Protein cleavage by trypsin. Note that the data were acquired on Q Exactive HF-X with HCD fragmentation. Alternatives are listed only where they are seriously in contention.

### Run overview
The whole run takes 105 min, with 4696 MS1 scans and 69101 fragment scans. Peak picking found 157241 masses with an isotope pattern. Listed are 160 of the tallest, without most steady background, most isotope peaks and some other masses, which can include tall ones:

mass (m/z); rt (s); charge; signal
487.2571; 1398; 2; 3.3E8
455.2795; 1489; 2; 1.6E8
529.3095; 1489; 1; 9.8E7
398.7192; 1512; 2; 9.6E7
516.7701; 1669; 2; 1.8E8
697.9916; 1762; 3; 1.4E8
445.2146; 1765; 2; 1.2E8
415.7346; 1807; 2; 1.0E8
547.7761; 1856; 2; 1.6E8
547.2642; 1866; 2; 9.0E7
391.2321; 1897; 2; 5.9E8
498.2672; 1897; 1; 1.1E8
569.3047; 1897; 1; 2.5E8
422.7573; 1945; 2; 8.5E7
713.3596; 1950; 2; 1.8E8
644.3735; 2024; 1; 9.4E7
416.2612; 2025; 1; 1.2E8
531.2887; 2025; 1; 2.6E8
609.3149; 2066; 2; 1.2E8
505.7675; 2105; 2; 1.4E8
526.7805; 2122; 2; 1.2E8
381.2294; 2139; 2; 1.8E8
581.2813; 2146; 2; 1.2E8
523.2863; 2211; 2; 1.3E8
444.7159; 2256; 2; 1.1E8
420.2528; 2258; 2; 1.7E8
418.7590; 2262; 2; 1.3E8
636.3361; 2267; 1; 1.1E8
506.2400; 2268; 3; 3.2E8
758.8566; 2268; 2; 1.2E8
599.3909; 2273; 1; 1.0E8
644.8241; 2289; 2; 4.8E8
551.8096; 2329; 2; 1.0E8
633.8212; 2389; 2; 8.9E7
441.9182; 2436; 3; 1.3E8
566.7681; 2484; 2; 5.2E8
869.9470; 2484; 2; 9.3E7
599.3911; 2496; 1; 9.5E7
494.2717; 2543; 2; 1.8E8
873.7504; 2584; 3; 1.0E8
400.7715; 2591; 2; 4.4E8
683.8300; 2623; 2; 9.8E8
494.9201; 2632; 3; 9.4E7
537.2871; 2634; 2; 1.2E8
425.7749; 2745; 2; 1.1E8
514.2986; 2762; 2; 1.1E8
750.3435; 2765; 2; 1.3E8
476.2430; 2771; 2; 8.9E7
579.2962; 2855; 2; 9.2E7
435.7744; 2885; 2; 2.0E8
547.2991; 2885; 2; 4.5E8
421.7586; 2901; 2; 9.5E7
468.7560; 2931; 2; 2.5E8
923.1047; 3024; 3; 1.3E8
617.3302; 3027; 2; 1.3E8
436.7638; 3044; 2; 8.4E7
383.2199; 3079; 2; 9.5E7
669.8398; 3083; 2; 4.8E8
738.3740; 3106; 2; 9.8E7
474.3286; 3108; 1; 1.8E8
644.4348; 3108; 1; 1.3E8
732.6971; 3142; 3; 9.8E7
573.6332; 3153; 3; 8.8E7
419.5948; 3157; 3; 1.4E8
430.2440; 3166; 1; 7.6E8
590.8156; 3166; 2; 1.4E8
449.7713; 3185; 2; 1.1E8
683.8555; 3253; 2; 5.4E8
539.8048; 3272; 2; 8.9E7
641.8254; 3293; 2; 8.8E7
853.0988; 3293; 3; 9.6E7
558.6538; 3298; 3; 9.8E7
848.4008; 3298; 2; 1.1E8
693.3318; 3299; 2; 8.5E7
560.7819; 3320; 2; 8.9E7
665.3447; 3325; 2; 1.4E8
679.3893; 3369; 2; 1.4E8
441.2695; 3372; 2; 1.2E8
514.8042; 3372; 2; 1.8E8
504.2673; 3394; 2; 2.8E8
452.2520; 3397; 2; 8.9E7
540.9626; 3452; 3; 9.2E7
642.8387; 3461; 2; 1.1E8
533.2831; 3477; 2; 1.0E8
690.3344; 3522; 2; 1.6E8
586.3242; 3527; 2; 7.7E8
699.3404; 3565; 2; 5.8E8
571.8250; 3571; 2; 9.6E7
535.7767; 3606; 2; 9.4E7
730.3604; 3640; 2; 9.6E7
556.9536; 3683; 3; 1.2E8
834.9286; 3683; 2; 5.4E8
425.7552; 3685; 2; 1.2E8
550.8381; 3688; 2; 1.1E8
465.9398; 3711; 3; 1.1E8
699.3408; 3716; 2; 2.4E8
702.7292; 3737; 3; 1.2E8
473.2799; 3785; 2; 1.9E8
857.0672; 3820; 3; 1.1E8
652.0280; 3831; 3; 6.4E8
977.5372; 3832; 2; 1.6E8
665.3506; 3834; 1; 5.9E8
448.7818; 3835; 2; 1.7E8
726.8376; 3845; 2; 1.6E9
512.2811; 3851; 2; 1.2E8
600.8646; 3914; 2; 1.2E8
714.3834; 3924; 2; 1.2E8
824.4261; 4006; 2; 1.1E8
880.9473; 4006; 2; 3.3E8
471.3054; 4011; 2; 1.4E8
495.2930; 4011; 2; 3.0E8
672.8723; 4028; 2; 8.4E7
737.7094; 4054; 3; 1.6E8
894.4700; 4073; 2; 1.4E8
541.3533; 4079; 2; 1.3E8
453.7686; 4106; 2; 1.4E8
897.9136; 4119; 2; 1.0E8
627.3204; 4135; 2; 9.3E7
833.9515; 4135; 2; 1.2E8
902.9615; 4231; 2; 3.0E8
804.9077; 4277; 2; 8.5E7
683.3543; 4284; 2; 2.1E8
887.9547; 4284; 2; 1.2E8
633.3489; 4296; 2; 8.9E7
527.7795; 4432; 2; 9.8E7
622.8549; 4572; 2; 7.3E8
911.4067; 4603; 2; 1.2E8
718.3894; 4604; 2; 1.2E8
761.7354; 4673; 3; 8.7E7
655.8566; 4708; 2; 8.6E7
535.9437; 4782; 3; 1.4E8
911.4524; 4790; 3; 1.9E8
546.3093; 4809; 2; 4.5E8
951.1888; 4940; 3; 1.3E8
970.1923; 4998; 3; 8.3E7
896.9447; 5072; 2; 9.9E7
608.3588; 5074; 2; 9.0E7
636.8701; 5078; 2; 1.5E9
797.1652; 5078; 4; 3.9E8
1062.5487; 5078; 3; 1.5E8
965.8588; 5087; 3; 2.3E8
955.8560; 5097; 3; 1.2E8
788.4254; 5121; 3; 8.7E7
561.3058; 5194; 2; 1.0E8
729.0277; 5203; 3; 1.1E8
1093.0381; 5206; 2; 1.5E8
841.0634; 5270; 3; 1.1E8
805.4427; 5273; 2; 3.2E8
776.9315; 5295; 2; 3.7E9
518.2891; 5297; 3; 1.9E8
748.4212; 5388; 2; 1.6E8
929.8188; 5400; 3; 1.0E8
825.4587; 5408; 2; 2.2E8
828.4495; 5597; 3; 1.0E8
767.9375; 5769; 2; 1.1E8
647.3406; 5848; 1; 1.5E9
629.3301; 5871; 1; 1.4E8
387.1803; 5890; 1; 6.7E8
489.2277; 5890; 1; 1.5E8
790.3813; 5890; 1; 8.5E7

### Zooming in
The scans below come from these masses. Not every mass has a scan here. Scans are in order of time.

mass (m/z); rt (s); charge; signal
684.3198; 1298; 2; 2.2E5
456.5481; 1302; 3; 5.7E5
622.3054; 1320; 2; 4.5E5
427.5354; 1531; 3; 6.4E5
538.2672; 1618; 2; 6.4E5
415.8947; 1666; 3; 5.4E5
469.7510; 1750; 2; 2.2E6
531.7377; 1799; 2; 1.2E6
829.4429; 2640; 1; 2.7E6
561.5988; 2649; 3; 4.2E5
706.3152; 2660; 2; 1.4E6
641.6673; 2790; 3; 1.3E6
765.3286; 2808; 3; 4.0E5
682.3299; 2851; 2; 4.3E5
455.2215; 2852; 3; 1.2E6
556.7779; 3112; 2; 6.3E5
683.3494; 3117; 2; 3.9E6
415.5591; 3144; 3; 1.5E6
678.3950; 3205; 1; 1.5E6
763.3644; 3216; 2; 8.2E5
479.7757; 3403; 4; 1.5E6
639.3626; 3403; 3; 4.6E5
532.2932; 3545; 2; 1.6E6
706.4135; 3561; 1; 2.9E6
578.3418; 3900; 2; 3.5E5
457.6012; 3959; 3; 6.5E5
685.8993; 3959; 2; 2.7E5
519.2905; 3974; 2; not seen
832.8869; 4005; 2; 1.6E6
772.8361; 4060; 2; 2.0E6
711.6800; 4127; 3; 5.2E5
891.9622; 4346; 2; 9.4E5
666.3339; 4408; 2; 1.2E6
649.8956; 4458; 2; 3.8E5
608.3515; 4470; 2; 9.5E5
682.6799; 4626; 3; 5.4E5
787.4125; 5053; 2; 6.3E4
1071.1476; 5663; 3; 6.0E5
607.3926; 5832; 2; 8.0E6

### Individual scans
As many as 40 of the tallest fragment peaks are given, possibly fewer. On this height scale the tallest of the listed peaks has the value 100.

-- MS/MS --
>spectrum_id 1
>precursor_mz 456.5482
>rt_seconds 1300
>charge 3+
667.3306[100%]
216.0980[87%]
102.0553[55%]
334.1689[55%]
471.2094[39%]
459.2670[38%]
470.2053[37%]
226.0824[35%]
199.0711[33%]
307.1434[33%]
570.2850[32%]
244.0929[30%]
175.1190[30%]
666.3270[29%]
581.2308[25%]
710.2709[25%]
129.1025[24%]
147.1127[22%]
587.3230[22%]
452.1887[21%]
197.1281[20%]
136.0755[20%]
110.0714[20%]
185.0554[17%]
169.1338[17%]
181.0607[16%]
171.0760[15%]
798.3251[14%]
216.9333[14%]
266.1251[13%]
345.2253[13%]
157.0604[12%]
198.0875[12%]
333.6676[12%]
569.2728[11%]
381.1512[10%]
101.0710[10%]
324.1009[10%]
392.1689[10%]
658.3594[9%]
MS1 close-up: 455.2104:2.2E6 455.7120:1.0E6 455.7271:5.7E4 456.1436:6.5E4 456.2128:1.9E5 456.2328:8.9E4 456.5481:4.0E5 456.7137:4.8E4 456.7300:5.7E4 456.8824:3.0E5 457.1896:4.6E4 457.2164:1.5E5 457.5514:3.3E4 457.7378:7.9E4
Hits:
- HQDAEEAQNAVR	confident
Assigned peaks: 102.0553 = immonium E, 459.2670 = y4+, 175.1190 = y1+, 581.2308 = b5+, 710.2709 = b6+, 587.3230 = y5+, 452.1887 = b4+, 110.0714 = immonium H, 266.1251 = b2+, 345.2253 = y3+, 381.1512 = b3+, 101.0710 = immonium Q, 658.3594 = y6+

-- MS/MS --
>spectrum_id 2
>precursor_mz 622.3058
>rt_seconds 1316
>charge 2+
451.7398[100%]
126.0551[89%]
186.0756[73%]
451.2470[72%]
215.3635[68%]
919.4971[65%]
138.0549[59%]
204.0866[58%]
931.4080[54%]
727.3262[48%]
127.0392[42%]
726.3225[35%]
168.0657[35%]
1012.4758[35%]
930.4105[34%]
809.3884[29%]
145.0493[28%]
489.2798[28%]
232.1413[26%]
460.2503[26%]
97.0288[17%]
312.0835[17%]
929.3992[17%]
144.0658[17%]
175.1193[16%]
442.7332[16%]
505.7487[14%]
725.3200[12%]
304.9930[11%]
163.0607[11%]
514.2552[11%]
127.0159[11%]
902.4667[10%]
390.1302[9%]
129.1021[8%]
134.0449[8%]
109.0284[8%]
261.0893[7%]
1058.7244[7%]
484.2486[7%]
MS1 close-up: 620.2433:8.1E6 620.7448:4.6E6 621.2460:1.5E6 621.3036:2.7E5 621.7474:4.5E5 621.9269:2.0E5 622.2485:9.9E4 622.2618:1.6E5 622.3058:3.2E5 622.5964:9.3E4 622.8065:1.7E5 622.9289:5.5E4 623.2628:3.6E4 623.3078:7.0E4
Hits: unknown

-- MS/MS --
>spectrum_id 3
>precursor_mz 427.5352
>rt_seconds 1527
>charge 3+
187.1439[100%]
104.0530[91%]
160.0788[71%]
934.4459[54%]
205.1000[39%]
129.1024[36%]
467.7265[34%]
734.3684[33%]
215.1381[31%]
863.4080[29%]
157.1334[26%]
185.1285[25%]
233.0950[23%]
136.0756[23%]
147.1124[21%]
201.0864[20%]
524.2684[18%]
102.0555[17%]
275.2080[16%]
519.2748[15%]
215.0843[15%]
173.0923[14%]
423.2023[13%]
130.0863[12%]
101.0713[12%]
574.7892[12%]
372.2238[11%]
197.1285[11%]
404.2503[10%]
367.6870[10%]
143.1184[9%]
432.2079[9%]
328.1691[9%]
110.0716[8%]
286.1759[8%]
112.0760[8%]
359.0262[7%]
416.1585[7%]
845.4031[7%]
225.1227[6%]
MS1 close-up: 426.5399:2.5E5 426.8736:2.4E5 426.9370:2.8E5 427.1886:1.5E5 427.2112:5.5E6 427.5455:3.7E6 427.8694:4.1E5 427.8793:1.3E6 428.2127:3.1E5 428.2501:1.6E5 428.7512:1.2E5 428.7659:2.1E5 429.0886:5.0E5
Hits: not identified

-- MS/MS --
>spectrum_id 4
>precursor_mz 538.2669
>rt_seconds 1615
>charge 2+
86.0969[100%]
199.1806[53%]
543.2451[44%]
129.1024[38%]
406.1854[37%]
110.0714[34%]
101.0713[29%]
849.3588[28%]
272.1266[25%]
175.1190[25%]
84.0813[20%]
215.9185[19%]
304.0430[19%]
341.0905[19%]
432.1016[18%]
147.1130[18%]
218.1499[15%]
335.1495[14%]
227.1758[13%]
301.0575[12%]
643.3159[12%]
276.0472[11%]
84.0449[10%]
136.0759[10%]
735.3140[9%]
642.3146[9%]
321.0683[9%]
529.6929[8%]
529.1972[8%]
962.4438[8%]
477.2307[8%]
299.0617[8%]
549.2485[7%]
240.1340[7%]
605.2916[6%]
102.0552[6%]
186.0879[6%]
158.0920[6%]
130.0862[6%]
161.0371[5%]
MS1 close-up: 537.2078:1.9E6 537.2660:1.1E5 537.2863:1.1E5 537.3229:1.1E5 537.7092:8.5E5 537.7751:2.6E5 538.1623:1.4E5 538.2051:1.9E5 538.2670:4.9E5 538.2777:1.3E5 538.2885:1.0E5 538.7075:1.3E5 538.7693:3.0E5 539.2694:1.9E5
Hits:
- IINADTDDAK	confident
Assigned peaks: 86.0969 = immonium L/I, 199.1806 = a2+, 129.1024 = y1-H2O+, 849.3588 = y8+, 84.0813 = immonium K-NH3, 147.1130 = y1+, 218.1499 = y2+, 227.1758 = b2+, 735.3140 = y7+, 962.4438 = y9+, 549.2485 = y5+, 130.0862 = y1-NH3+

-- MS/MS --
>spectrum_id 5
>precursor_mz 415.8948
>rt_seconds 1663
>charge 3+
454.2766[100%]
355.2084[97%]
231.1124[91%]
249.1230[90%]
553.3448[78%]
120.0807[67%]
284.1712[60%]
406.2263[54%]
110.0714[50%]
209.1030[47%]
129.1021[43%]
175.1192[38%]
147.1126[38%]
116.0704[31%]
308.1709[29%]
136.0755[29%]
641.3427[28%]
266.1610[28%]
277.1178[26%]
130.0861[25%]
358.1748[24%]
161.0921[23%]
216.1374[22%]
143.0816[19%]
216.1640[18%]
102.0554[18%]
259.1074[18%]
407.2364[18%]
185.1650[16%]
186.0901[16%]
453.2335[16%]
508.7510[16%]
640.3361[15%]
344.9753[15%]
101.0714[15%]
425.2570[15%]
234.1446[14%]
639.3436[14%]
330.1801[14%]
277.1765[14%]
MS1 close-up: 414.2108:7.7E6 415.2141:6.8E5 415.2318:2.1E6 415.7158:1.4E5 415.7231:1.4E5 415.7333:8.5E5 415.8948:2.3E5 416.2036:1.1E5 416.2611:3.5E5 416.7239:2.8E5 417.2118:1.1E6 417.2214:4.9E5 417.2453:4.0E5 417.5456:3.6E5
Hits:
- IVQHEVDHLR	unlikely
- TSAHITITWSK as its M+1 isotope	unlikely
More than one sequence is compatible with the scan.
Assigned peaks for the leading candidate: 110.0714 = immonium H, 175.1192 = y1+, 102.0554 = immonium E, 185.1650 = a2+, 453.2335 = y7++, 508.7510 = y8-NH3++, 101.0714 = immonium Q, 425.2570 = y3+

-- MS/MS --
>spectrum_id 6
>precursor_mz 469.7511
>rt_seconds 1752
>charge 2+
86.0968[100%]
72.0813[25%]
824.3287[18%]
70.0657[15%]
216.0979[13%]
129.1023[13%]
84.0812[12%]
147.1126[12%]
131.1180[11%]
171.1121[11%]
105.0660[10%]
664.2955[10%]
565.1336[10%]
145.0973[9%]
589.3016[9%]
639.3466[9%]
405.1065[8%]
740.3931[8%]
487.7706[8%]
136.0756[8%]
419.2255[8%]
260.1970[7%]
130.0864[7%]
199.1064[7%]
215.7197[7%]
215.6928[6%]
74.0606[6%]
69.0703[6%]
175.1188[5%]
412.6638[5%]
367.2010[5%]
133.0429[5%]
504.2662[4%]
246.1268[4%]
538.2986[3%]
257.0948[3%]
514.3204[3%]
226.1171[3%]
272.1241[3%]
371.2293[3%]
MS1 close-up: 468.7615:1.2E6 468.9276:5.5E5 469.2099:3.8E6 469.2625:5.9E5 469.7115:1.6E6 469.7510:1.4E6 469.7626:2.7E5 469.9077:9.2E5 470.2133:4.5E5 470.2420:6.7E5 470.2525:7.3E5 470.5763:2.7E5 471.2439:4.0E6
Hits:
- TPTTTVYR	confident
Assigned peaks: 72.0813 = immonium V, 70.0657 = immonium P, 171.1121 = a2+, 639.3466 = y5+, 740.3931 = y6+, 136.0756 = immonium Y, 419.2255 = y7++, 199.1064 = b2+, 74.0606 = a1+, 175.1188 = y1+, 538.2986 = y4+

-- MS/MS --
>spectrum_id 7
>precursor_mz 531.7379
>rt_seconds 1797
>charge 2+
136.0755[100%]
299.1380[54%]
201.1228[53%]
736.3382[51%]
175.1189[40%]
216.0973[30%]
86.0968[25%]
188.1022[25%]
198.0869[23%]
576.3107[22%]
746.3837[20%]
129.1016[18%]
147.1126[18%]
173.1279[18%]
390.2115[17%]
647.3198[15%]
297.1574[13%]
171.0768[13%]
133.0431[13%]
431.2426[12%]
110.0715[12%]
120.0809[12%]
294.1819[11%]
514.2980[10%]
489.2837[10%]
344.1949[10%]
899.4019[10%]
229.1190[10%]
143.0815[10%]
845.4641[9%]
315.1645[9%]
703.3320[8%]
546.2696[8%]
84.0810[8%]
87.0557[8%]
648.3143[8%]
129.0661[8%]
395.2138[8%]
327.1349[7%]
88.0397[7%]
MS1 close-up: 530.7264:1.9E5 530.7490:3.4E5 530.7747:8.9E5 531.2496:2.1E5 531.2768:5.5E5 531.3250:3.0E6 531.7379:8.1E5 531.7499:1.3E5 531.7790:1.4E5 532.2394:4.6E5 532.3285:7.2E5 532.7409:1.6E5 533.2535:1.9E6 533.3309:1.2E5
Hits:
- YYC(cam)SVGTGR	confident
Assigned peaks: 136.0755 = immonium Y, 299.1380 = a2+, 736.3382 = y7+, 175.1189 = y1+, 216.0973 = internal-GTG, 198.0869 = internal-GTG-H2O, 576.3107 = y6+, 390.2115 = y4+, 133.0431 = immonium C(cam), 489.2837 = y5+, 899.4019 = y8+, 315.1645 = internal-VGTG, 327.1349 = b2+

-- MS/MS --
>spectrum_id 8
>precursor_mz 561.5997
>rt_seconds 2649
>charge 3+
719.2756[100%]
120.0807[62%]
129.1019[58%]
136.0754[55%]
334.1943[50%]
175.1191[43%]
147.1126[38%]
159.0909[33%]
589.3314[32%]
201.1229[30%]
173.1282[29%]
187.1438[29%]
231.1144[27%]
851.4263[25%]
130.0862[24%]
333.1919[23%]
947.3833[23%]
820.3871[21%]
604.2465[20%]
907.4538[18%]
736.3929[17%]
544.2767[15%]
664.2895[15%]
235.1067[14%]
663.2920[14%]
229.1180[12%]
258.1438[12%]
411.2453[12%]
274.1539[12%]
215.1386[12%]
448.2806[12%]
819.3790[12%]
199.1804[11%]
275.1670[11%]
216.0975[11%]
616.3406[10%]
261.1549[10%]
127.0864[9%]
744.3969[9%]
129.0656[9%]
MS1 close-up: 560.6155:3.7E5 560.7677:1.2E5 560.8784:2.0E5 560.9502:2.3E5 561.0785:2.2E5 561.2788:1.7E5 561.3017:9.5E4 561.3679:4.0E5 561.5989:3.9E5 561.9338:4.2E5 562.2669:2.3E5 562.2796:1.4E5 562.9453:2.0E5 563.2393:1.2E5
Hits:
- RC(cam)TGEDIDFSQVQK	confident
Assigned peaks: 719.2756 = b6+, 120.0807 = immonium F, 129.1019 = y1-H2O+, 147.1126 = y1+, 589.3314 = y5+, 851.4263 = y7+, 130.0862 = y1-NH3+, 947.3833 = b8+, 604.2465 = b5+, 736.3929 = y6+, 258.1438 = y2-NH3+, 275.1670 = y2+

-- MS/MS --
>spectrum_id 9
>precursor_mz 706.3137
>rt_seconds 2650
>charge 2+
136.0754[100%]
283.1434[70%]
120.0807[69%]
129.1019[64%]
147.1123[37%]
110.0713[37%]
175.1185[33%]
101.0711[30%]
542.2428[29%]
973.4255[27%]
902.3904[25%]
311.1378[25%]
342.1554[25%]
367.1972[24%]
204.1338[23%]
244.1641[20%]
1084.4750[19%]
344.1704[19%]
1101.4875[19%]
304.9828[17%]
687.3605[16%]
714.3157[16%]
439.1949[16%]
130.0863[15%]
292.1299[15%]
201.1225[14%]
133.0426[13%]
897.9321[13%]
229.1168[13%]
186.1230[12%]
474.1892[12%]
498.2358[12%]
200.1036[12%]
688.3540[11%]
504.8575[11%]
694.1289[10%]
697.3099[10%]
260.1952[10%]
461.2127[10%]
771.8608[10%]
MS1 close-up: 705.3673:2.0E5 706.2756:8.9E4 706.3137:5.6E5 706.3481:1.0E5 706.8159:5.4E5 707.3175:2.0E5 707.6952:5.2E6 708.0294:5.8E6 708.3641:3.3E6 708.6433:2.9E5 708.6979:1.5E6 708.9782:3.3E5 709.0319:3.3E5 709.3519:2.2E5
Hits:
- FYQASTSEMYGK	confident
Assigned peaks: 136.0754 = immonium Y, 283.1434 = a2+, 120.0807 = immonium F, 129.1019 = y1-H2O+, 147.1123 = y1+, 101.0711 = immonium Q, 542.2428 = y10-H2O++, 973.4255 = y9+, 902.3904 = y8+, 311.1378 = b2+, 367.1972 = y3+, 204.1338 = y2+, 1101.4875 = y10+, 714.3157 = y6+, 439.1949 = b3+, 130.0863 = y1-NH3+, 292.1299 = internal-YQ, 186.1230 = y2-H2O+, 498.2358 = y4+, 200.1036 = internal-QA, 697.3099 = parent-H2O++

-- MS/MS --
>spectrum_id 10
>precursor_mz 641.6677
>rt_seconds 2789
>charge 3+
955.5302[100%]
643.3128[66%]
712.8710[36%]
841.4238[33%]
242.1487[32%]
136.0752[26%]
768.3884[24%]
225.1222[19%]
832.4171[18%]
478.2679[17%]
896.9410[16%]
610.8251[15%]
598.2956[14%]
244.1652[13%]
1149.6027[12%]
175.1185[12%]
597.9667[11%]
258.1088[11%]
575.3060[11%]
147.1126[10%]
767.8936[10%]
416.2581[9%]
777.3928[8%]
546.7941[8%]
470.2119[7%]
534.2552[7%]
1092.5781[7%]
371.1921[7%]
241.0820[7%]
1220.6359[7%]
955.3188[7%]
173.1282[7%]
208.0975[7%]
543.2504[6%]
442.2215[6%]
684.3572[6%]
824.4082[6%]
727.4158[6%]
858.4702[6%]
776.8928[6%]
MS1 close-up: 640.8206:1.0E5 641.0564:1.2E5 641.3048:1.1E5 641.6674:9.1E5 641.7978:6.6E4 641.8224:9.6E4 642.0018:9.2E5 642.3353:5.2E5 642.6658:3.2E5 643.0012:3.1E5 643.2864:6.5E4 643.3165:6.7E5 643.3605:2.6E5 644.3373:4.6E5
Hits:
- IQEQGFAGHPNQTVQLR	confident
Assigned peaks: 955.5302 = y8+, 712.8710 = y13++, 841.4238 = y15++, 242.1487 = b2+, 768.3884 = y14-NH3++, 225.1222 = b2-NH3+, 832.4171 = y15-H2O++, 478.2679 = y8++, 896.9410 = y16-NH3++, 610.8251 = y11++, 1149.6027 = y10+, 175.1185 = y1+, 258.1088 = internal-QE, 575.3060 = y10++, 767.8936 = y14-H2O++, 416.2581 = y3+, 777.3928 = y14++ isotope, 546.7941 = y9++, 1092.5781 = y9+, 371.1921 = b3+, 1220.6359 = y11+, 684.3572 = y12++, 727.4158 = y6-NH3+, 858.4702 = y7+, 776.8928 = y14++

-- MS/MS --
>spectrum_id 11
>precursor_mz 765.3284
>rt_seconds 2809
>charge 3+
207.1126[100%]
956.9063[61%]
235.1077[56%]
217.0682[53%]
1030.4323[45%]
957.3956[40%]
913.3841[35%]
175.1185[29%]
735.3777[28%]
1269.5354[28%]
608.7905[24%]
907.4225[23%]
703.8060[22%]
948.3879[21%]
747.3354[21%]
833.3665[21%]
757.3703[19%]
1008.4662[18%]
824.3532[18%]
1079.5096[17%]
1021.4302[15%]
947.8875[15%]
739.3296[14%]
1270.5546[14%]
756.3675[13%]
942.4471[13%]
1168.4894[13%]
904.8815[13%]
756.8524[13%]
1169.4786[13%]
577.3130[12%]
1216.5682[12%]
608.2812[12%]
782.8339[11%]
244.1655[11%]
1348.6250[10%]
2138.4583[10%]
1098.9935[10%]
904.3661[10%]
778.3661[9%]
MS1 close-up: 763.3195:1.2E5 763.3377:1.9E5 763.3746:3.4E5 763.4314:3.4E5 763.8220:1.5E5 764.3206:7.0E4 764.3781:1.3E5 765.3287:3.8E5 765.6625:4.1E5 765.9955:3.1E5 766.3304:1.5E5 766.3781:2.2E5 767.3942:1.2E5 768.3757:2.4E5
Hits:
- AYFSC(cam)TSAHTC(cam)TGDGTAMVTR	confident
Assigned peaks: 207.1126 = a2+, 956.9063 = y18++, 235.1077 = b2+, 1030.4323 = y19++, 913.3841 = y17++, 175.1185 = y1+, 735.3777 = y7+, 1269.5354 = y12+, 907.4225 = y9+, 703.8060 = y13++, 948.3879 = y18-NH3++, 833.3665 = y16++, 1008.4662 = y10+, 824.3532 = y16-H2O++, 1021.4302 = y19-H2O++, 947.8875 = y18-H2O++, 739.3296 = y14++, 1168.4894 = y11+, 904.8815 = y17-NH3++, 577.3130 = y5+, 782.8339 = y15++, 904.3661 = y17-H2O++

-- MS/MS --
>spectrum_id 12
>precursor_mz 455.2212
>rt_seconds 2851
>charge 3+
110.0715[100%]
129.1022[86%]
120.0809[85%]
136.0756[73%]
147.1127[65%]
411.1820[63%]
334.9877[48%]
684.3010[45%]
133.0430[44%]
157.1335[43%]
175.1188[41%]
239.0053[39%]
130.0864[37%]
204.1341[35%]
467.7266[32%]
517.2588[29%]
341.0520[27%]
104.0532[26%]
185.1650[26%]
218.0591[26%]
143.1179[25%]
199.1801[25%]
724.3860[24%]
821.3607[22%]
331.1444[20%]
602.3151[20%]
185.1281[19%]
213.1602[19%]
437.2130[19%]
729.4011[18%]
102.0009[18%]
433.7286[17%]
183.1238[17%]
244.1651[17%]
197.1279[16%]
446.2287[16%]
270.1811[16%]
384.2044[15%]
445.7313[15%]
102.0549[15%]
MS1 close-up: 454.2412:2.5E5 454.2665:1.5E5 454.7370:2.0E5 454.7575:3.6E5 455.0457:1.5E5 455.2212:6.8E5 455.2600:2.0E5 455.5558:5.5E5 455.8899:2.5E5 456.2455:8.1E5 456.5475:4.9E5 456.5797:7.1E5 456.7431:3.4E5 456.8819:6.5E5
Hits:
- C(cam)GIVLHGEYMGK	confident
Assigned peaks: 110.0715 = immonium H, 129.1022 = y1-H2O+, 136.0756 = immonium Y, 147.1127 = y1+, 411.1820 = y7++, 684.3010 = y6+, 133.0430 = a1+, 130.0864 = y1-NH3+, 204.1341 = y2+, 467.7266 = y8++, 517.2588 = y9++, 104.0532 = immonium M, 185.1650 = internal-IV-CO, 218.0591 = b2+, 821.3607 = y7+, 331.1444 = b3+, 602.3151 = y11++, 213.1602 = internal-IV, 437.2130 = internal-LHGE, 270.1811 = internal-GIV, 102.0549 = immonium E

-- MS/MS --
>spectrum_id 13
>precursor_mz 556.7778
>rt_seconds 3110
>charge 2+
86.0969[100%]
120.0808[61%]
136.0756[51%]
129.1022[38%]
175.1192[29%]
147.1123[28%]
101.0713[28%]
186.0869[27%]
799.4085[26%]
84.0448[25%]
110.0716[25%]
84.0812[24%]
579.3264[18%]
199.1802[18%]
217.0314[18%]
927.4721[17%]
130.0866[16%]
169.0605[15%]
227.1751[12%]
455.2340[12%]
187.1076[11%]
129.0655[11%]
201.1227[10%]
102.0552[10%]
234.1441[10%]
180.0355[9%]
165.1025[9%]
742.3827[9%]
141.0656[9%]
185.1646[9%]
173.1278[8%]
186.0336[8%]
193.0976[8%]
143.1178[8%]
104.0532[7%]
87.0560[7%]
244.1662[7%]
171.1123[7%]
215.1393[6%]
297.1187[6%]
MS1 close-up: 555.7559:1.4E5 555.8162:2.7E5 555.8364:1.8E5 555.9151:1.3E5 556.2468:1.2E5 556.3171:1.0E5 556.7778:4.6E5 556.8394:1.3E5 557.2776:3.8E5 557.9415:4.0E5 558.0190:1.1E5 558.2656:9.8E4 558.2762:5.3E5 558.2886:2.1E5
Hits:
- GQQGYGFSLR	confident
Assigned peaks: 86.0969 = immonium L/I, 120.0808 = immonium F, 136.0756 = immonium Y, 175.1192 = y1+, 101.0713 = immonium Q, 186.0869 = b2+, 799.4085 = y7+, 84.0448 = immonium Q-NH3, 579.3264 = y5+, 927.4721 = y8+, 169.0605 = b2-NH3+, 455.2340 = y8-H2O++, 201.1227 = internal-SL, 742.3827 = y6+, 173.1278 = internal-SL-CO, 297.1187 = b3-NH3+

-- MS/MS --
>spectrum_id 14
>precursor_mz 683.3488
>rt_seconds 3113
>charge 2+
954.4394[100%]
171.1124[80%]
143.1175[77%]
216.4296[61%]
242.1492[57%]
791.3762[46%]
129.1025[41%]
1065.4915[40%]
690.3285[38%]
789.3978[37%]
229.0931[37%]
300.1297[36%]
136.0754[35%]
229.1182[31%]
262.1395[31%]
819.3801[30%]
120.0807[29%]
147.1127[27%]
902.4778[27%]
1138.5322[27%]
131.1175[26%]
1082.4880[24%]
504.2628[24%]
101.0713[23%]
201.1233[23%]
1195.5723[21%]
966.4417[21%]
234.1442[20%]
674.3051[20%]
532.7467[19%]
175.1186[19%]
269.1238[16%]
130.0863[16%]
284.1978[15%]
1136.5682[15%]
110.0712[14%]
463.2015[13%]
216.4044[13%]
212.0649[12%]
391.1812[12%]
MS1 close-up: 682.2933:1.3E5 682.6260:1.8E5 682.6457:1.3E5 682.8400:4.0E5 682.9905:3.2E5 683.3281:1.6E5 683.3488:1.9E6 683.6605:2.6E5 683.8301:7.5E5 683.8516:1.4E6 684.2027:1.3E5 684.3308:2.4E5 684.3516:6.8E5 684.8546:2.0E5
Hits:
- AVIQYTGELEDK	confident
Assigned peaks: 954.4394 = y8+, 171.1124 = b2+, 143.1175 = a2+, 242.1492 = internal-IQ, 791.3762 = y7+, 129.1025 = y1-H2O+, 690.3285 = y6+, 136.0754 = immonium Y, 262.1395 = y2+, 147.1127 = y1+, 1082.4880 = y9+, 504.2628 = y4+, 101.0713 = immonium Q, 1195.5723 = y10+, 532.7467 = y9-H2O++, 130.0863 = y1-NH3+, 284.1978 = b3+, 391.1812 = y3+

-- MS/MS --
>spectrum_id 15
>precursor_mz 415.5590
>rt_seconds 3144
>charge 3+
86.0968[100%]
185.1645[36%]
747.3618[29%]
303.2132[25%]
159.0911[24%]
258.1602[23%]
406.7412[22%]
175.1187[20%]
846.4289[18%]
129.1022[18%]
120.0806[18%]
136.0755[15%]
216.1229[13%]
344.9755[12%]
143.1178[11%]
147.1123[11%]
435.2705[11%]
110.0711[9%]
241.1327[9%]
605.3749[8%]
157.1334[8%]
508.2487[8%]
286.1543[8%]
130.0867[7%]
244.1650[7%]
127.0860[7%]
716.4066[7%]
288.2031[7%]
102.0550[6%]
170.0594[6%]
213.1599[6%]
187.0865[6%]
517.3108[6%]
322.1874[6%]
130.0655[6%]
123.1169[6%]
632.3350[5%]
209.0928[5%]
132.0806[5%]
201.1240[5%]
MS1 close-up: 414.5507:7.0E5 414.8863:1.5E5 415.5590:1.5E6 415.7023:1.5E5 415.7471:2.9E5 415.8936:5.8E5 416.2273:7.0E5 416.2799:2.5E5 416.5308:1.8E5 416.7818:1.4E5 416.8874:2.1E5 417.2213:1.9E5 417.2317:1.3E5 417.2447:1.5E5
Hits:
- IVWVDDVDKR	confident
Assigned peaks: 86.0968 = immonium L/I, 185.1645 = a2+, 747.3618 = y6+, 303.2132 = y2+, 159.0911 = immonium W, 258.1602 = internal-VW-CO, 175.1187 = y1+, 846.4289 = y7+, 508.2487 = y8-NH3++, 286.1543 = internal-VW, 213.1599 = b2+, 517.3108 = y4+, 632.3350 = y5+

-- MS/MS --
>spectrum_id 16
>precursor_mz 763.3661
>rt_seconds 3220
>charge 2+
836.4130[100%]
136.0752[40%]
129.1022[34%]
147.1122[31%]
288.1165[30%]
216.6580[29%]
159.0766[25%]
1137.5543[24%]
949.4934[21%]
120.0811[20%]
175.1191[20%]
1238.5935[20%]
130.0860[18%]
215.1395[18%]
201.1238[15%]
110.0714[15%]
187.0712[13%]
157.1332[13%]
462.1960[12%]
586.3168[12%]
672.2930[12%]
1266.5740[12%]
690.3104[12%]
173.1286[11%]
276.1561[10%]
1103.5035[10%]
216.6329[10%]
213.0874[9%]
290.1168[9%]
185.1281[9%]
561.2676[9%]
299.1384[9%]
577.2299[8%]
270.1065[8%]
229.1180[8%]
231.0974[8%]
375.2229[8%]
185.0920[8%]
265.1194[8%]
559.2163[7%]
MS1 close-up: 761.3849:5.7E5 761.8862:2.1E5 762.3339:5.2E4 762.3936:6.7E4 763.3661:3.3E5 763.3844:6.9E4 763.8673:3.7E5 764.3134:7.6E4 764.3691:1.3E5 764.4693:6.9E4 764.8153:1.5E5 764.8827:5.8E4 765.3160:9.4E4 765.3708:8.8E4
Hits:
- TGETGMLPSNYVEK	confident
Assigned peaks: 836.4130 = y7+, 136.0752 = immonium Y, 129.1022 = y1-H2O+, 147.1122 = y1+, 288.1165 = b3+, 159.0766 = b2+, 1137.5543 = y10+, 949.4934 = y8+, 1238.5935 = y11+, 130.0860 = y1-NH3+, 201.1238 = internal-VE-CO, 187.0712 = internal-GE, 462.1960 = internal-PSNY, 672.2930 = b7-H2O+, 690.3104 = b7+, 276.1561 = y2+, 213.0874 = internal-ET-H2O, 290.1168 = internal-TGM, 561.2676 = internal-PSNYV, 577.2299 = b6+, 270.1065 = b3-H2O+, 229.1180 = internal-VE, 231.0974 = internal-ET, 375.2229 = y3+, 185.0920 = internal-PS, 559.2163 = b6-H2O+

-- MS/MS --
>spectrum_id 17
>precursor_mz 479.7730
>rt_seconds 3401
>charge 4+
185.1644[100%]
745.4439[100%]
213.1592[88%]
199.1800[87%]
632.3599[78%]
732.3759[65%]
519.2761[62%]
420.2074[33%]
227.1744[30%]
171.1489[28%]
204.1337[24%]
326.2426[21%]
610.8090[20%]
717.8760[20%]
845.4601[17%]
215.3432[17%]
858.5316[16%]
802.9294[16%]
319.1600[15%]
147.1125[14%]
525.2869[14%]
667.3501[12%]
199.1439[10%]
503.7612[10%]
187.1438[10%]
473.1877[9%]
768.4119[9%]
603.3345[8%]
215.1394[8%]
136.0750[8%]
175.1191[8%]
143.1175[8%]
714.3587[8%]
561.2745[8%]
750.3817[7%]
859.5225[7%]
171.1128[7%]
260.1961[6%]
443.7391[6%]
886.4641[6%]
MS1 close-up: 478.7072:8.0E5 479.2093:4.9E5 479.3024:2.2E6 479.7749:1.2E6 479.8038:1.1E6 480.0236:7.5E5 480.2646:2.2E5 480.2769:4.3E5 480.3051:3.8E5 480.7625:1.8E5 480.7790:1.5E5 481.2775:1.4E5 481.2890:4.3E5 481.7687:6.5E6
Hits:
- VVIGLTLVDTHKDHNVR	confident
Assigned peaks: 171.1489 = a2+, 610.8090 = y10++, 717.8760 = y12++, 802.9294 = y14++, 525.2869 = y4+, 667.3501 = y11++, 199.1439 = b2+, 503.7612 = y8++, 768.4119 = y6+, 175.1191 = y1+, 561.2745 = y9++

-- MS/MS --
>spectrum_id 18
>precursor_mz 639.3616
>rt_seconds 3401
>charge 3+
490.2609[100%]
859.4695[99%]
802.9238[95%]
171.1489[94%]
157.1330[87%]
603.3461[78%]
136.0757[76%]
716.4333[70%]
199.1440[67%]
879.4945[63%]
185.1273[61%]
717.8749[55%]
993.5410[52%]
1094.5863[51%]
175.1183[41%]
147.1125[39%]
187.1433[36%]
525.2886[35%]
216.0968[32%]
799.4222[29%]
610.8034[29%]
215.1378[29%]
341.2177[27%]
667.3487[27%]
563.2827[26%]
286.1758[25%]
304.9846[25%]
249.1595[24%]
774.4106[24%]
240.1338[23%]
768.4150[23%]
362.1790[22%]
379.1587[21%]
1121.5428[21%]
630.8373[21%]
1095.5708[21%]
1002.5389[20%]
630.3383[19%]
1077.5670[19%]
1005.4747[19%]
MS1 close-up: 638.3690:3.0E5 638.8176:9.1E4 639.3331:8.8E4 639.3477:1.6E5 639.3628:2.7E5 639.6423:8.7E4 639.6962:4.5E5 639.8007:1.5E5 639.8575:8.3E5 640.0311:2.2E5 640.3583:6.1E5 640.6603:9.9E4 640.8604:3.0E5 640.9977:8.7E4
The same neutral mass as scan 17, in a different charge state and at about the same time. The peaks in common include that scan's b2+, y1+, y4+, y6+, y10++, y11++, y12++ and y14++.
Hits:
- VVIGLTLVDTHKDHNVR	confident
Assigned peaks: 859.4695 = y15++, 802.9238 = y14++, 171.1489 = a2+, 199.1440 = b2+, 717.8749 = y12++, 175.1183 = y1+, 525.2886 = y4+, 610.8034 = y10++, 667.3487 = y11++, 774.4106 = y13++, 768.4150 = y6+, 1121.5428 = y9+

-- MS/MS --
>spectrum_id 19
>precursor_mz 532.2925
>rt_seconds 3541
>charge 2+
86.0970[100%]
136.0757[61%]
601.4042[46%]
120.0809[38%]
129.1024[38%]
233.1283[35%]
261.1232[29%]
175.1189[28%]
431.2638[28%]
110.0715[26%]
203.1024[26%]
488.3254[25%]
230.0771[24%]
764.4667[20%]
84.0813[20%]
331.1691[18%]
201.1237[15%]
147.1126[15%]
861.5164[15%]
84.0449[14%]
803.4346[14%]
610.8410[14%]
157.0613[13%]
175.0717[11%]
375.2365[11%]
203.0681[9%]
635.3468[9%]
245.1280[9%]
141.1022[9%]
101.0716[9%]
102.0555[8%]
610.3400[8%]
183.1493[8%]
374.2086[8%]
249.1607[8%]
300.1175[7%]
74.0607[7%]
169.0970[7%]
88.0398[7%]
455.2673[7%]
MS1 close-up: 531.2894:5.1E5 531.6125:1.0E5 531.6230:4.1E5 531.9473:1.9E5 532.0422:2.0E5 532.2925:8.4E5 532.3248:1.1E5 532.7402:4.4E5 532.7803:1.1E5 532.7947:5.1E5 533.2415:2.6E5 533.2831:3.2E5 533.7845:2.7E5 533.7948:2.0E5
Hits:
- SDPYLIISR	confident
Assigned peaks: 86.0970 = immonium L/I, 136.0757 = immonium Y, 601.4042 = y5+, 233.1283 = internal-PY-CO, 261.1232 = internal-PY, 175.1189 = y1+, 431.2638 = y7++, 488.3254 = y4+, 764.4667 = y6+, 201.1237 = internal-IS, 861.5164 = y7+, 175.0717 = a2+, 375.2365 = y3+, 203.0681 = b2+, 245.1280 = y2-NH3+, 374.2086 = internal-PYL, 300.1175 = b3+, 88.0398 = immonium D

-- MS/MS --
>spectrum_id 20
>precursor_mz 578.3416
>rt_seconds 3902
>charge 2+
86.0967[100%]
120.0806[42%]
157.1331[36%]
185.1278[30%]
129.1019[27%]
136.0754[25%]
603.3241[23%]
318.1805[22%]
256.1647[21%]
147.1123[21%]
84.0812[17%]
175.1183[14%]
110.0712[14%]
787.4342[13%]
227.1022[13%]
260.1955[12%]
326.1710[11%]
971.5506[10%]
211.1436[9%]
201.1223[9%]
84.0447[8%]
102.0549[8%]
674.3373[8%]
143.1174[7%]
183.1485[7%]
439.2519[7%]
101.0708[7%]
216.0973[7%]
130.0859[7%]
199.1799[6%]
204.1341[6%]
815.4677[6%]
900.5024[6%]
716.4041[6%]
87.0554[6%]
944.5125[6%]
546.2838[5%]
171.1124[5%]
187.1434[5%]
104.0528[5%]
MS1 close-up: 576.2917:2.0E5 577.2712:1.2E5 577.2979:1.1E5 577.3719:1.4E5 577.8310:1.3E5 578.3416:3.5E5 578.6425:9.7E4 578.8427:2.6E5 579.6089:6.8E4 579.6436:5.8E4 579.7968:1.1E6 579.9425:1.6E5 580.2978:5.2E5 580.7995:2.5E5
Hits:
- ALALLQNVEGK	confident
Assigned peaks: 86.0967 = immonium L/I, 157.1331 = a2+, 185.1278 = b2+, 129.1019 = y1-H2O+, 256.1647 = b3+, 147.1123 = y1+, 84.0812 = immonium K-NH3, 787.4342 = y7+, 971.5506 = y9+, 84.0447 = immonium E-H2O, 102.0549 = immonium E, 674.3373 = y6+, 101.0708 = immonium Q, 130.0859 = y1-NH3+, 204.1341 = y2+, 900.5024 = y8+, 87.0554 = immonium N, 546.2838 = y5+

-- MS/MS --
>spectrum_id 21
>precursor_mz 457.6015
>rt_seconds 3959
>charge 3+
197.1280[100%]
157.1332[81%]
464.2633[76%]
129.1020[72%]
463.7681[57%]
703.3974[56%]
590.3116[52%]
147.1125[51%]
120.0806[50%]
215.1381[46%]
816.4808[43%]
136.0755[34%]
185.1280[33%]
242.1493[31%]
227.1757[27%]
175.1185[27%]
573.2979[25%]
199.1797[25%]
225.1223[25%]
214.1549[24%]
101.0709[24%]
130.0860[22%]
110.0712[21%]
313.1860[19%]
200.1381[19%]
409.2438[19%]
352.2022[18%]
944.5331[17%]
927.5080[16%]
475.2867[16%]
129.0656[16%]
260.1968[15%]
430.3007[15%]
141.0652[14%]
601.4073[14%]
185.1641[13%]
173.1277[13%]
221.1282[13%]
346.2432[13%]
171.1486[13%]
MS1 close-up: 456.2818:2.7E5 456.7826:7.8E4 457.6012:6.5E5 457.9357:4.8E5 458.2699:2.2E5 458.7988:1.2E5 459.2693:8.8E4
Hits:
- ELAIQILDEAKK	confident
Assigned peaks: 157.1332 = internal-LA-CO, 464.2633 = y8-NH3++, 129.1020 = y1-H2O+, 463.7681 = y8-H2O++, 703.3974 = y6+, 590.3116 = y5+, 147.1125 = y1+, 215.1381 = a2+, 816.4808 = y7+, 185.1280 = internal-LA, 242.1493 = internal-IQ, 227.1757 = internal-IL, 199.1797 = internal-IL-CO, 225.1223 = b2-H2O+, 214.1549 = internal-IQ-CO, 101.0709 = immonium Q, 130.0860 = y1-NH3+, 313.1860 = internal-AIQ, 200.1381 = internal-AK, 409.2438 = b4-H2O+, 352.2022 = y6++, 944.5331 = y8+, 927.5080 = y8-NH3+, 475.2867 = y4+, 346.2432 = y3+

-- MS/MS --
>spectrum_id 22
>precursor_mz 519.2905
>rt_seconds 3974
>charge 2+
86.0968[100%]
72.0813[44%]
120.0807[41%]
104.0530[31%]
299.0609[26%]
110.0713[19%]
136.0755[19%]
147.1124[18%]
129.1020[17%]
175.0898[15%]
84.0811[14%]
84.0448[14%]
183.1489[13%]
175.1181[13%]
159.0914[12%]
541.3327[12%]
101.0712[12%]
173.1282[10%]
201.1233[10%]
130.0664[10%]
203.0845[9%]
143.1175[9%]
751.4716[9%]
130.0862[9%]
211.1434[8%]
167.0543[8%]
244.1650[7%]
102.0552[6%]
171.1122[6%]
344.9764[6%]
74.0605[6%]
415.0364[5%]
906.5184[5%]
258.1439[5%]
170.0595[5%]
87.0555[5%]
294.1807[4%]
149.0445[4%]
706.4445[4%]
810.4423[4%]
Hits:
- MAEVTFVIK	confident
Assigned peaks: 86.0968 = immonium L/I, 72.0813 = immonium V, 120.0807 = immonium F, 104.0530 = immonium M, 147.1124 = y1+, 129.1020 = y1-H2O+, 175.0898 = a2+, 84.0811 = immonium K-NH3, 84.0448 = immonium E-H2O, 173.1282 = internal-VT-CO, 201.1233 = internal-VT, 203.0845 = b2+, 130.0862 = y1-NH3+, 102.0552 = immonium E, 74.0605 = immonium T, 906.5184 = y8+, 706.4445 = y6+

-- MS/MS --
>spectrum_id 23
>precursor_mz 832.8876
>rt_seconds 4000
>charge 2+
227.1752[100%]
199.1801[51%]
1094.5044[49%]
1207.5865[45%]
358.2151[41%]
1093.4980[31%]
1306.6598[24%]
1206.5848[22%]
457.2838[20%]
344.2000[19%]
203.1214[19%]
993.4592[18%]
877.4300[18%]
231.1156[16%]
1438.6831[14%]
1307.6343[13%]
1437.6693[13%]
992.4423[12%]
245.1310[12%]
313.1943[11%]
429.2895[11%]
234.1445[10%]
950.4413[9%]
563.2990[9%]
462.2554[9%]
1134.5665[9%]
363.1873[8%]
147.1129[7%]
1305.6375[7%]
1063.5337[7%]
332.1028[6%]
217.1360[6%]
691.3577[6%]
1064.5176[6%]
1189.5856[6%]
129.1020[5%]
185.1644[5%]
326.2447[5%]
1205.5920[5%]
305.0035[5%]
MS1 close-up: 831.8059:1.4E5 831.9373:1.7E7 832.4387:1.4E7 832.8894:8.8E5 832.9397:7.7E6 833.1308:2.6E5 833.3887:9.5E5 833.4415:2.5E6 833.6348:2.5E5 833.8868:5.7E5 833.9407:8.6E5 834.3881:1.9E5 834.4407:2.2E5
Hits:
- C(cam)GNQAAIMELDDSLK	probable
Assigned peaks: 950.4413 = y8+, 462.2554 = y4+, 1134.5665 = y10+, 147.1129 = y1+, 1063.5337 = y9+, 332.1028 = b3+, 129.1020 = y1-H2O+, 1205.5920 = y11+

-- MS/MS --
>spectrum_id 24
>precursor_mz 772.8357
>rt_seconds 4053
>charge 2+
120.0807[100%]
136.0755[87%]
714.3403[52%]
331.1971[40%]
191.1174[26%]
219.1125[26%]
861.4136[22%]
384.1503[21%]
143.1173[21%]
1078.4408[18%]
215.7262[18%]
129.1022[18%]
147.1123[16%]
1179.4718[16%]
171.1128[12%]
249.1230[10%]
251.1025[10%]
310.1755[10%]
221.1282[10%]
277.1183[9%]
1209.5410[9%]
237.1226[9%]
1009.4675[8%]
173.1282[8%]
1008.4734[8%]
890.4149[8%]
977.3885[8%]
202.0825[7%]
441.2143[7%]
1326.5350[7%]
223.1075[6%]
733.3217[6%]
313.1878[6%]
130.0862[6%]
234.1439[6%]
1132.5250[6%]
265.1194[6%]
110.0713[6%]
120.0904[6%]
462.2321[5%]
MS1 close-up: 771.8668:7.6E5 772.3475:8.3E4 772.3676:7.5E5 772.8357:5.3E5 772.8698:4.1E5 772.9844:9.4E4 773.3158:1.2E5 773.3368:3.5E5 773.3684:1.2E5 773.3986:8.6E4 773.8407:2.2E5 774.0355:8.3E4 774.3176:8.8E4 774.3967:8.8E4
Hits:
- FAFTTEDYEMYK	confident
Assigned peaks: 120.0807 = immonium F, 136.0755 = immonium Y, 191.1174 = a2+, 219.1125 = b2+, 1078.4408 = y8+, 129.1022 = y1-H2O+, 147.1123 = y1+, 1179.4718 = y9+, 249.1230 = internal-FT, 310.1755 = y2+, 221.1282 = internal-FT-CO, 977.3885 = y7+, 441.2143 = y3+, 1326.5350 = y10+, 733.3217 = y5+, 130.0862 = y1-NH3+

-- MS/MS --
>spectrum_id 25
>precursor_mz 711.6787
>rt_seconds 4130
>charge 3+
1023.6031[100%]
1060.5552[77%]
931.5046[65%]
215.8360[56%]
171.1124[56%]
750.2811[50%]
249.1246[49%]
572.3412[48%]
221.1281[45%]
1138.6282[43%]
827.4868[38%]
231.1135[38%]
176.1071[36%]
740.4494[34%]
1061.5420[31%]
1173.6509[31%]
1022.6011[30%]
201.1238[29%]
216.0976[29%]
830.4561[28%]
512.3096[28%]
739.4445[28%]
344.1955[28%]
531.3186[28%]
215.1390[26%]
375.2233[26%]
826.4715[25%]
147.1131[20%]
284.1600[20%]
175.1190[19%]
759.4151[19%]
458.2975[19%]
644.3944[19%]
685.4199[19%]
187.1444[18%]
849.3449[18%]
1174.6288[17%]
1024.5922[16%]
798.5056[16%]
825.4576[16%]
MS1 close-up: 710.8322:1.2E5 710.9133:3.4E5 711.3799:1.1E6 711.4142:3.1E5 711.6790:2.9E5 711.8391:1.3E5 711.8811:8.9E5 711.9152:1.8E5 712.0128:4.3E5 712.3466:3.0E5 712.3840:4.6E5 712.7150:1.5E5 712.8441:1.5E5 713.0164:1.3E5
Hits:
- EVGLPHPIPIAC(cam)VGC(cam)GDADR	possible
Assigned peaks: 750.2811 = y7+, 201.1238 = a2+, 175.1190 = y1+, 849.3449 = y8+, 825.4576 = b8-H2O+

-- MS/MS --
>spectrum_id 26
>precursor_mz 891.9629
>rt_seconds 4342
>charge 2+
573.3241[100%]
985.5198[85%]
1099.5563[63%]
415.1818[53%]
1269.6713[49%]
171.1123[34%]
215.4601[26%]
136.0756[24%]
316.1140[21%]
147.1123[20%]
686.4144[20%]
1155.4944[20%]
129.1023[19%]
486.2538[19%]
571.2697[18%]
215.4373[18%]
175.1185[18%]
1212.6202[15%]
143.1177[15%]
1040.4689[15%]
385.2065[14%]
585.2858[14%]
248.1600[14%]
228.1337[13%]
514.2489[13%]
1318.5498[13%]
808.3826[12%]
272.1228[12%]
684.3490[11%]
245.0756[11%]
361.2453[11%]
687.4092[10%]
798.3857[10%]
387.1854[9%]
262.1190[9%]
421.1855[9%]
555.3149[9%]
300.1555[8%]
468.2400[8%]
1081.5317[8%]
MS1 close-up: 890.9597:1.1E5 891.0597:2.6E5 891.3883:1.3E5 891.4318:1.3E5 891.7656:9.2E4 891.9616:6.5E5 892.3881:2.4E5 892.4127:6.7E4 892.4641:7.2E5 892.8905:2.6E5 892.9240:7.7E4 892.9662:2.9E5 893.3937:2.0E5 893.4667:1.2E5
Hits:
- VAEDVGINPSDIPDLTK	confident
Assigned peaks: 573.3241 = y5+, 985.5198 = y9+, 1099.5563 = y10+, 415.1818 = b4+, 1269.6713 = y12+, 171.1123 = b2+, 316.1140 = internal-AED, 147.1123 = y1+, 686.4144 = y6+, 129.1023 = y1-H2O+, 486.2538 = a5+, 571.2697 = b6+, 143.1177 = a2+, 385.2065 = internal-DVGI, 248.1600 = y2+, 228.1337 = internal-IN, 514.2489 = b5+, 272.1228 = internal-DVG, 684.3490 = b7+, 245.0756 = internal-ED, 361.2453 = y3+, 387.1854 = a4+, 555.3149 = y5-H2O+, 300.1555 = b3+

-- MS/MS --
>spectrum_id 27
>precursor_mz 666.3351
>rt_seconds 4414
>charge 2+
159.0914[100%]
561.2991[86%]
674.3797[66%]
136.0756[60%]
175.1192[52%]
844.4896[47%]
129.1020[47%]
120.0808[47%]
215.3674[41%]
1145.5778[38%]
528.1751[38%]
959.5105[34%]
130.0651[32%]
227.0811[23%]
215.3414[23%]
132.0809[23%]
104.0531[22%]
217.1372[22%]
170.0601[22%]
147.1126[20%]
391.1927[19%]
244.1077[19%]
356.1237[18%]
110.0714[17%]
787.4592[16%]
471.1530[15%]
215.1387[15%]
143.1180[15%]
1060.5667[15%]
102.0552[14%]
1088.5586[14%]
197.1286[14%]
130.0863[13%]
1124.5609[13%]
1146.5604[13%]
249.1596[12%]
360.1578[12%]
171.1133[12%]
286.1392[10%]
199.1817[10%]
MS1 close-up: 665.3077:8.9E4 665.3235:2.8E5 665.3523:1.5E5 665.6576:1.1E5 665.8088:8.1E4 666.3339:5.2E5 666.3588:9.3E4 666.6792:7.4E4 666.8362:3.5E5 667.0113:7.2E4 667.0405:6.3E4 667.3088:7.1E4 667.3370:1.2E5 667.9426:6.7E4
Hits:
- WGEDGLLGITDR	confident
Assigned peaks: 159.0914 = immonium W, 561.2991 = y5+, 674.3797 = y6+, 175.1192 = y1+, 844.4896 = y8+, 1145.5778 = y11+, 959.5105 = y9+, 391.1927 = y3+, 244.1077 = b2+, 787.4592 = y7+, 215.1387 = internal-IT, 143.1180 = internal-GL-CO, 102.0552 = immonium E, 1088.5586 = y10+, 197.1286 = internal-IT-H2O, 171.1133 = internal-GL, 286.1392 = internal-DGL

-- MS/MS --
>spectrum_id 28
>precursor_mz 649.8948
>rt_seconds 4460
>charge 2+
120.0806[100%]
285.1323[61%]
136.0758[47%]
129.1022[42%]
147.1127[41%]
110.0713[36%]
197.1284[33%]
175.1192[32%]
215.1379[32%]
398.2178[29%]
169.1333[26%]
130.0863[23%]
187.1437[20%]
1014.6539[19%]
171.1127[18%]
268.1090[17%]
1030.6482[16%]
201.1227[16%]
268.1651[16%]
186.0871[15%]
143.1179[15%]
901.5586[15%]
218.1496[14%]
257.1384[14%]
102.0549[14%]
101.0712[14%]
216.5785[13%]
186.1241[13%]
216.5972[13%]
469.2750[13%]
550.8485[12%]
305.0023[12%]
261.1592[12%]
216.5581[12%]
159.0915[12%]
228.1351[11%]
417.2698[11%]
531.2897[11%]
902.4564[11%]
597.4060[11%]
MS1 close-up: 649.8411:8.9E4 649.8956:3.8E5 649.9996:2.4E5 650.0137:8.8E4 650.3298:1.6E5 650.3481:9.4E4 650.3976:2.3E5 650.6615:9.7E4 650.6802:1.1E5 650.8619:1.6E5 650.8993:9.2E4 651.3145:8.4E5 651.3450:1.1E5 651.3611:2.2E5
Hits:
- FHLLISSALVAK	likely
Assigned peaks: 120.0806 = immonium F, 285.1323 = b2+, 129.1022 = y1-H2O+, 147.1127 = y1+, 110.0713 = immonium H, 398.2178 = b3+, 130.0863 = y1-NH3+, 1014.6539 = y10+, 171.1127 = internal-VA, 201.1227 = y2-NH3+, 143.1179 = internal-VA-CO, 218.1496 = y2+, 257.1384 = a2+

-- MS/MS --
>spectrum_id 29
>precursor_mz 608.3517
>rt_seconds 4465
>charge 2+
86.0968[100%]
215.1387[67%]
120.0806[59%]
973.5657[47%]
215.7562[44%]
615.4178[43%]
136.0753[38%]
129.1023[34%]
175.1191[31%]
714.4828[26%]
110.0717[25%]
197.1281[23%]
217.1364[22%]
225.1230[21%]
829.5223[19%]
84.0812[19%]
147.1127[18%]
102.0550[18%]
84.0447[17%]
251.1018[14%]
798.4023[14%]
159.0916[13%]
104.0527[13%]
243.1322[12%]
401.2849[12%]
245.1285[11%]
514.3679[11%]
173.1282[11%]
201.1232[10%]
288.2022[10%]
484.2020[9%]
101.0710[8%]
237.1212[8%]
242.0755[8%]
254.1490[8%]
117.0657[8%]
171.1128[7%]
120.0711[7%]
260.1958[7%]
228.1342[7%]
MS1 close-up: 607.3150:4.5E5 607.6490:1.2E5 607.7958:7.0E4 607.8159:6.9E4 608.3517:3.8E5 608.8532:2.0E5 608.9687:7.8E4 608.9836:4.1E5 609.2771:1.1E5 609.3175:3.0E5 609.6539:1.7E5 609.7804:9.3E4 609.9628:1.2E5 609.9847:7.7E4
Hits:
- ELGSDVTLLIR	confident
Assigned peaks: 86.0968 = immonium L/I, 215.1387 = a2+, 973.5657 = y9+, 615.4178 = y5+, 175.1191 = y1+, 714.4828 = y6+, 225.1230 = b2-H2O+, 829.5223 = y7+, 102.0550 = a1+, 84.0447 = immonium E-H2O, 243.1322 = b2+, 401.2849 = y3+, 514.3679 = y4+, 173.1282 = internal-VT-CO, 201.1232 = internal-VT, 288.2022 = y2+, 484.2020 = b5-H2O+, 171.1128 = internal-LG

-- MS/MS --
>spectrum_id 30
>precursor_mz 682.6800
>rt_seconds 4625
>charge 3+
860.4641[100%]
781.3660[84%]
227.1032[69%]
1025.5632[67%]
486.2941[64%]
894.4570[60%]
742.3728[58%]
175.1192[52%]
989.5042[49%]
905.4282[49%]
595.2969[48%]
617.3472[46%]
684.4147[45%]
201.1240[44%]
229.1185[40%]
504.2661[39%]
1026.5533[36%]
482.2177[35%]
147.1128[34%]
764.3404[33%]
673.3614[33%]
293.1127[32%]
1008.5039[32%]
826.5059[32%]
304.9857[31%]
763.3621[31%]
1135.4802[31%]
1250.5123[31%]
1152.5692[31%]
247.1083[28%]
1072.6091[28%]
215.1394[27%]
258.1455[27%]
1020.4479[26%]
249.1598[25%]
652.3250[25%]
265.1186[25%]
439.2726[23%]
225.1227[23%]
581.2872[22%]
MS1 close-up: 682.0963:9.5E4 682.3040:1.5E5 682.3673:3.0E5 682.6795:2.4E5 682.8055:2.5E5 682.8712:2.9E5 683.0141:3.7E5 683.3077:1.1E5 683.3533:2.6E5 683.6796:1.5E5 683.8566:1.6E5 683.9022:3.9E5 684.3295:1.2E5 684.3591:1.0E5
Hits:
- QHMAIAEIYEGSVIDLEK	confident
Assigned peaks: 860.4641 = y8+, 781.3660 = b7+, 894.4570 = b8+, 989.5042 = y9+, 617.3472 = y5+, 504.2661 = y4+, 147.1128 = y1+, 764.3404 = b7-NH3+, 763.3621 = b7-H2O+, 1152.5692 = y10+, 258.1455 = y2-H2O+, 652.3250 = b6+, 581.2872 = b5+

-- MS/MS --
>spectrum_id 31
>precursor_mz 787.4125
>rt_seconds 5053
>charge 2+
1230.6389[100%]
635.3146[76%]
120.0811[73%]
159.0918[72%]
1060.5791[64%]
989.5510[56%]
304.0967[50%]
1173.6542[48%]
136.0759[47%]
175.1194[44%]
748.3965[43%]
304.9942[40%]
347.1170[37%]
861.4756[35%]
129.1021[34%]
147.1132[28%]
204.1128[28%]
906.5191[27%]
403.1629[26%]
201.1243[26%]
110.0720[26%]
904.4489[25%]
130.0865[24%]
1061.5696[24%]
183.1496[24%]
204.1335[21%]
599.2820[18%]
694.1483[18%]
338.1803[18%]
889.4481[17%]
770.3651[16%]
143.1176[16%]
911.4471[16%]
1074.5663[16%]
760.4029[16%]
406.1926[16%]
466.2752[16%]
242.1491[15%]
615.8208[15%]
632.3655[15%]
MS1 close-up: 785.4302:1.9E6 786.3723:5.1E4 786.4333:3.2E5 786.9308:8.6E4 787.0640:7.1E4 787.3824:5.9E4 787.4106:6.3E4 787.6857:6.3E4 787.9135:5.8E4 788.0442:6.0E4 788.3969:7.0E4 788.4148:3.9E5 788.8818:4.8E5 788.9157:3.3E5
Hits: no confident match

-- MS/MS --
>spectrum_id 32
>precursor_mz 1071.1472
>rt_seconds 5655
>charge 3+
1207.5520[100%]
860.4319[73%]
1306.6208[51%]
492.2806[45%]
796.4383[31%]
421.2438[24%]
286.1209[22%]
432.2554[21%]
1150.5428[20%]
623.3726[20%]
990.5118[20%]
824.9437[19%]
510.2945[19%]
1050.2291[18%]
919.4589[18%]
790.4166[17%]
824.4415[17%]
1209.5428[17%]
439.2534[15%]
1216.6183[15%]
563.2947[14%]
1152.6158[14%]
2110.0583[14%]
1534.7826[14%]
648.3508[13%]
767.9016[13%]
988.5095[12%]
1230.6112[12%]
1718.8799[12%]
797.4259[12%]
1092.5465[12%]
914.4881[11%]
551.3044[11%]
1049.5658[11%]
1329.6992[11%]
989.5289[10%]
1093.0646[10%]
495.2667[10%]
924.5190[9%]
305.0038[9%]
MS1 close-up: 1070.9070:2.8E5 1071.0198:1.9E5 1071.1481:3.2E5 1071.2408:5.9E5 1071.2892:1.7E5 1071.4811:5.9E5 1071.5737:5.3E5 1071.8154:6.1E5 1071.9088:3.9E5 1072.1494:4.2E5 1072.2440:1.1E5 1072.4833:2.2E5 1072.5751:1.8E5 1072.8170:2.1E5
Hits:
- ATMIGADDEGADQEATESLVGC(cam)AENLMSAVR	probable
Assigned peaks: 1207.5520 = y11+, 1306.6208 = y12+, 286.1209 = b3-H2O+, 432.2554 = y4+, 1150.5428 = y10+, 990.5118 = y9+, 919.4589 = y8+, 790.4166 = y7+, 563.2947 = y5+

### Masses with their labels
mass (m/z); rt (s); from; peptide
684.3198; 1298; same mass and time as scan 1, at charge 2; HQDAEEAQNAVR
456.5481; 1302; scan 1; HQDAEEAQNAVR
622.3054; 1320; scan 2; unlabelled
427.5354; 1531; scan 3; unlabelled
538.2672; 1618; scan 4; IINADTDDAK
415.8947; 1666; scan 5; IVQHEVDHLR (only a guess)
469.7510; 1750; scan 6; TPTTTVYR
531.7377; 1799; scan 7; YYC(cam)SVGTGR
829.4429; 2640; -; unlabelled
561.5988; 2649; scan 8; RC(cam)TGEDIDFSQVQK
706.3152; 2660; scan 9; FYQASTSEMYGK
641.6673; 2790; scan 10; IQEQGFAGHPNQTVQLR
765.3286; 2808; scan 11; AYFSC(cam)TSAHTC(cam)TGDGTAMVTR
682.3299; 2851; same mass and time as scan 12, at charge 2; C(cam)GIVLHGEYMGK
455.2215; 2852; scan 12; C(cam)GIVLHGEYMGK
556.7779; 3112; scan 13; GQQGYGFSLR
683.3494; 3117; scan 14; AVIQYTGELEDK
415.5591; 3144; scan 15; IVWVDDVDKR
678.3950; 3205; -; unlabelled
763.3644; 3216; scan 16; TGETGMLPSNYVEK
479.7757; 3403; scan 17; VVIGLTLVDTHKDHNVR
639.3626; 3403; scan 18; VVIGLTLVDTHKDHNVR
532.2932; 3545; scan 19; SDPYLIISR
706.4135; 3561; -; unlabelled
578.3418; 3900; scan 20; ALALLQNVEGK
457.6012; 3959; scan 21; ELAIQILDEAKK
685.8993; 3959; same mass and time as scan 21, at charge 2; ELAIQILDEAKK
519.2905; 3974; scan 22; MAEVTFVIK
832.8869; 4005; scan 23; C(cam)GNQAAIMELDDSLK
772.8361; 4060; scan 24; FAFTTEDYEMYK
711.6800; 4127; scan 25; EVGLPHPIPIAC(cam)VGC(cam)GDADR (uncertain)
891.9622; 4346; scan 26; VAEDVGINPSDIPDLTK
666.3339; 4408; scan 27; WGEDGLLGITDR
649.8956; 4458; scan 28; FHLLISSALVAK (uncertain)
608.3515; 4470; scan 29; ELGSDVTLLIR
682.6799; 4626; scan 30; QHMAIAEIYEGSVIDLEK
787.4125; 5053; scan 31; unlabelled
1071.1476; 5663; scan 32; ATMIGADDEGADQEATESLVGC(cam)AENLMSAVR
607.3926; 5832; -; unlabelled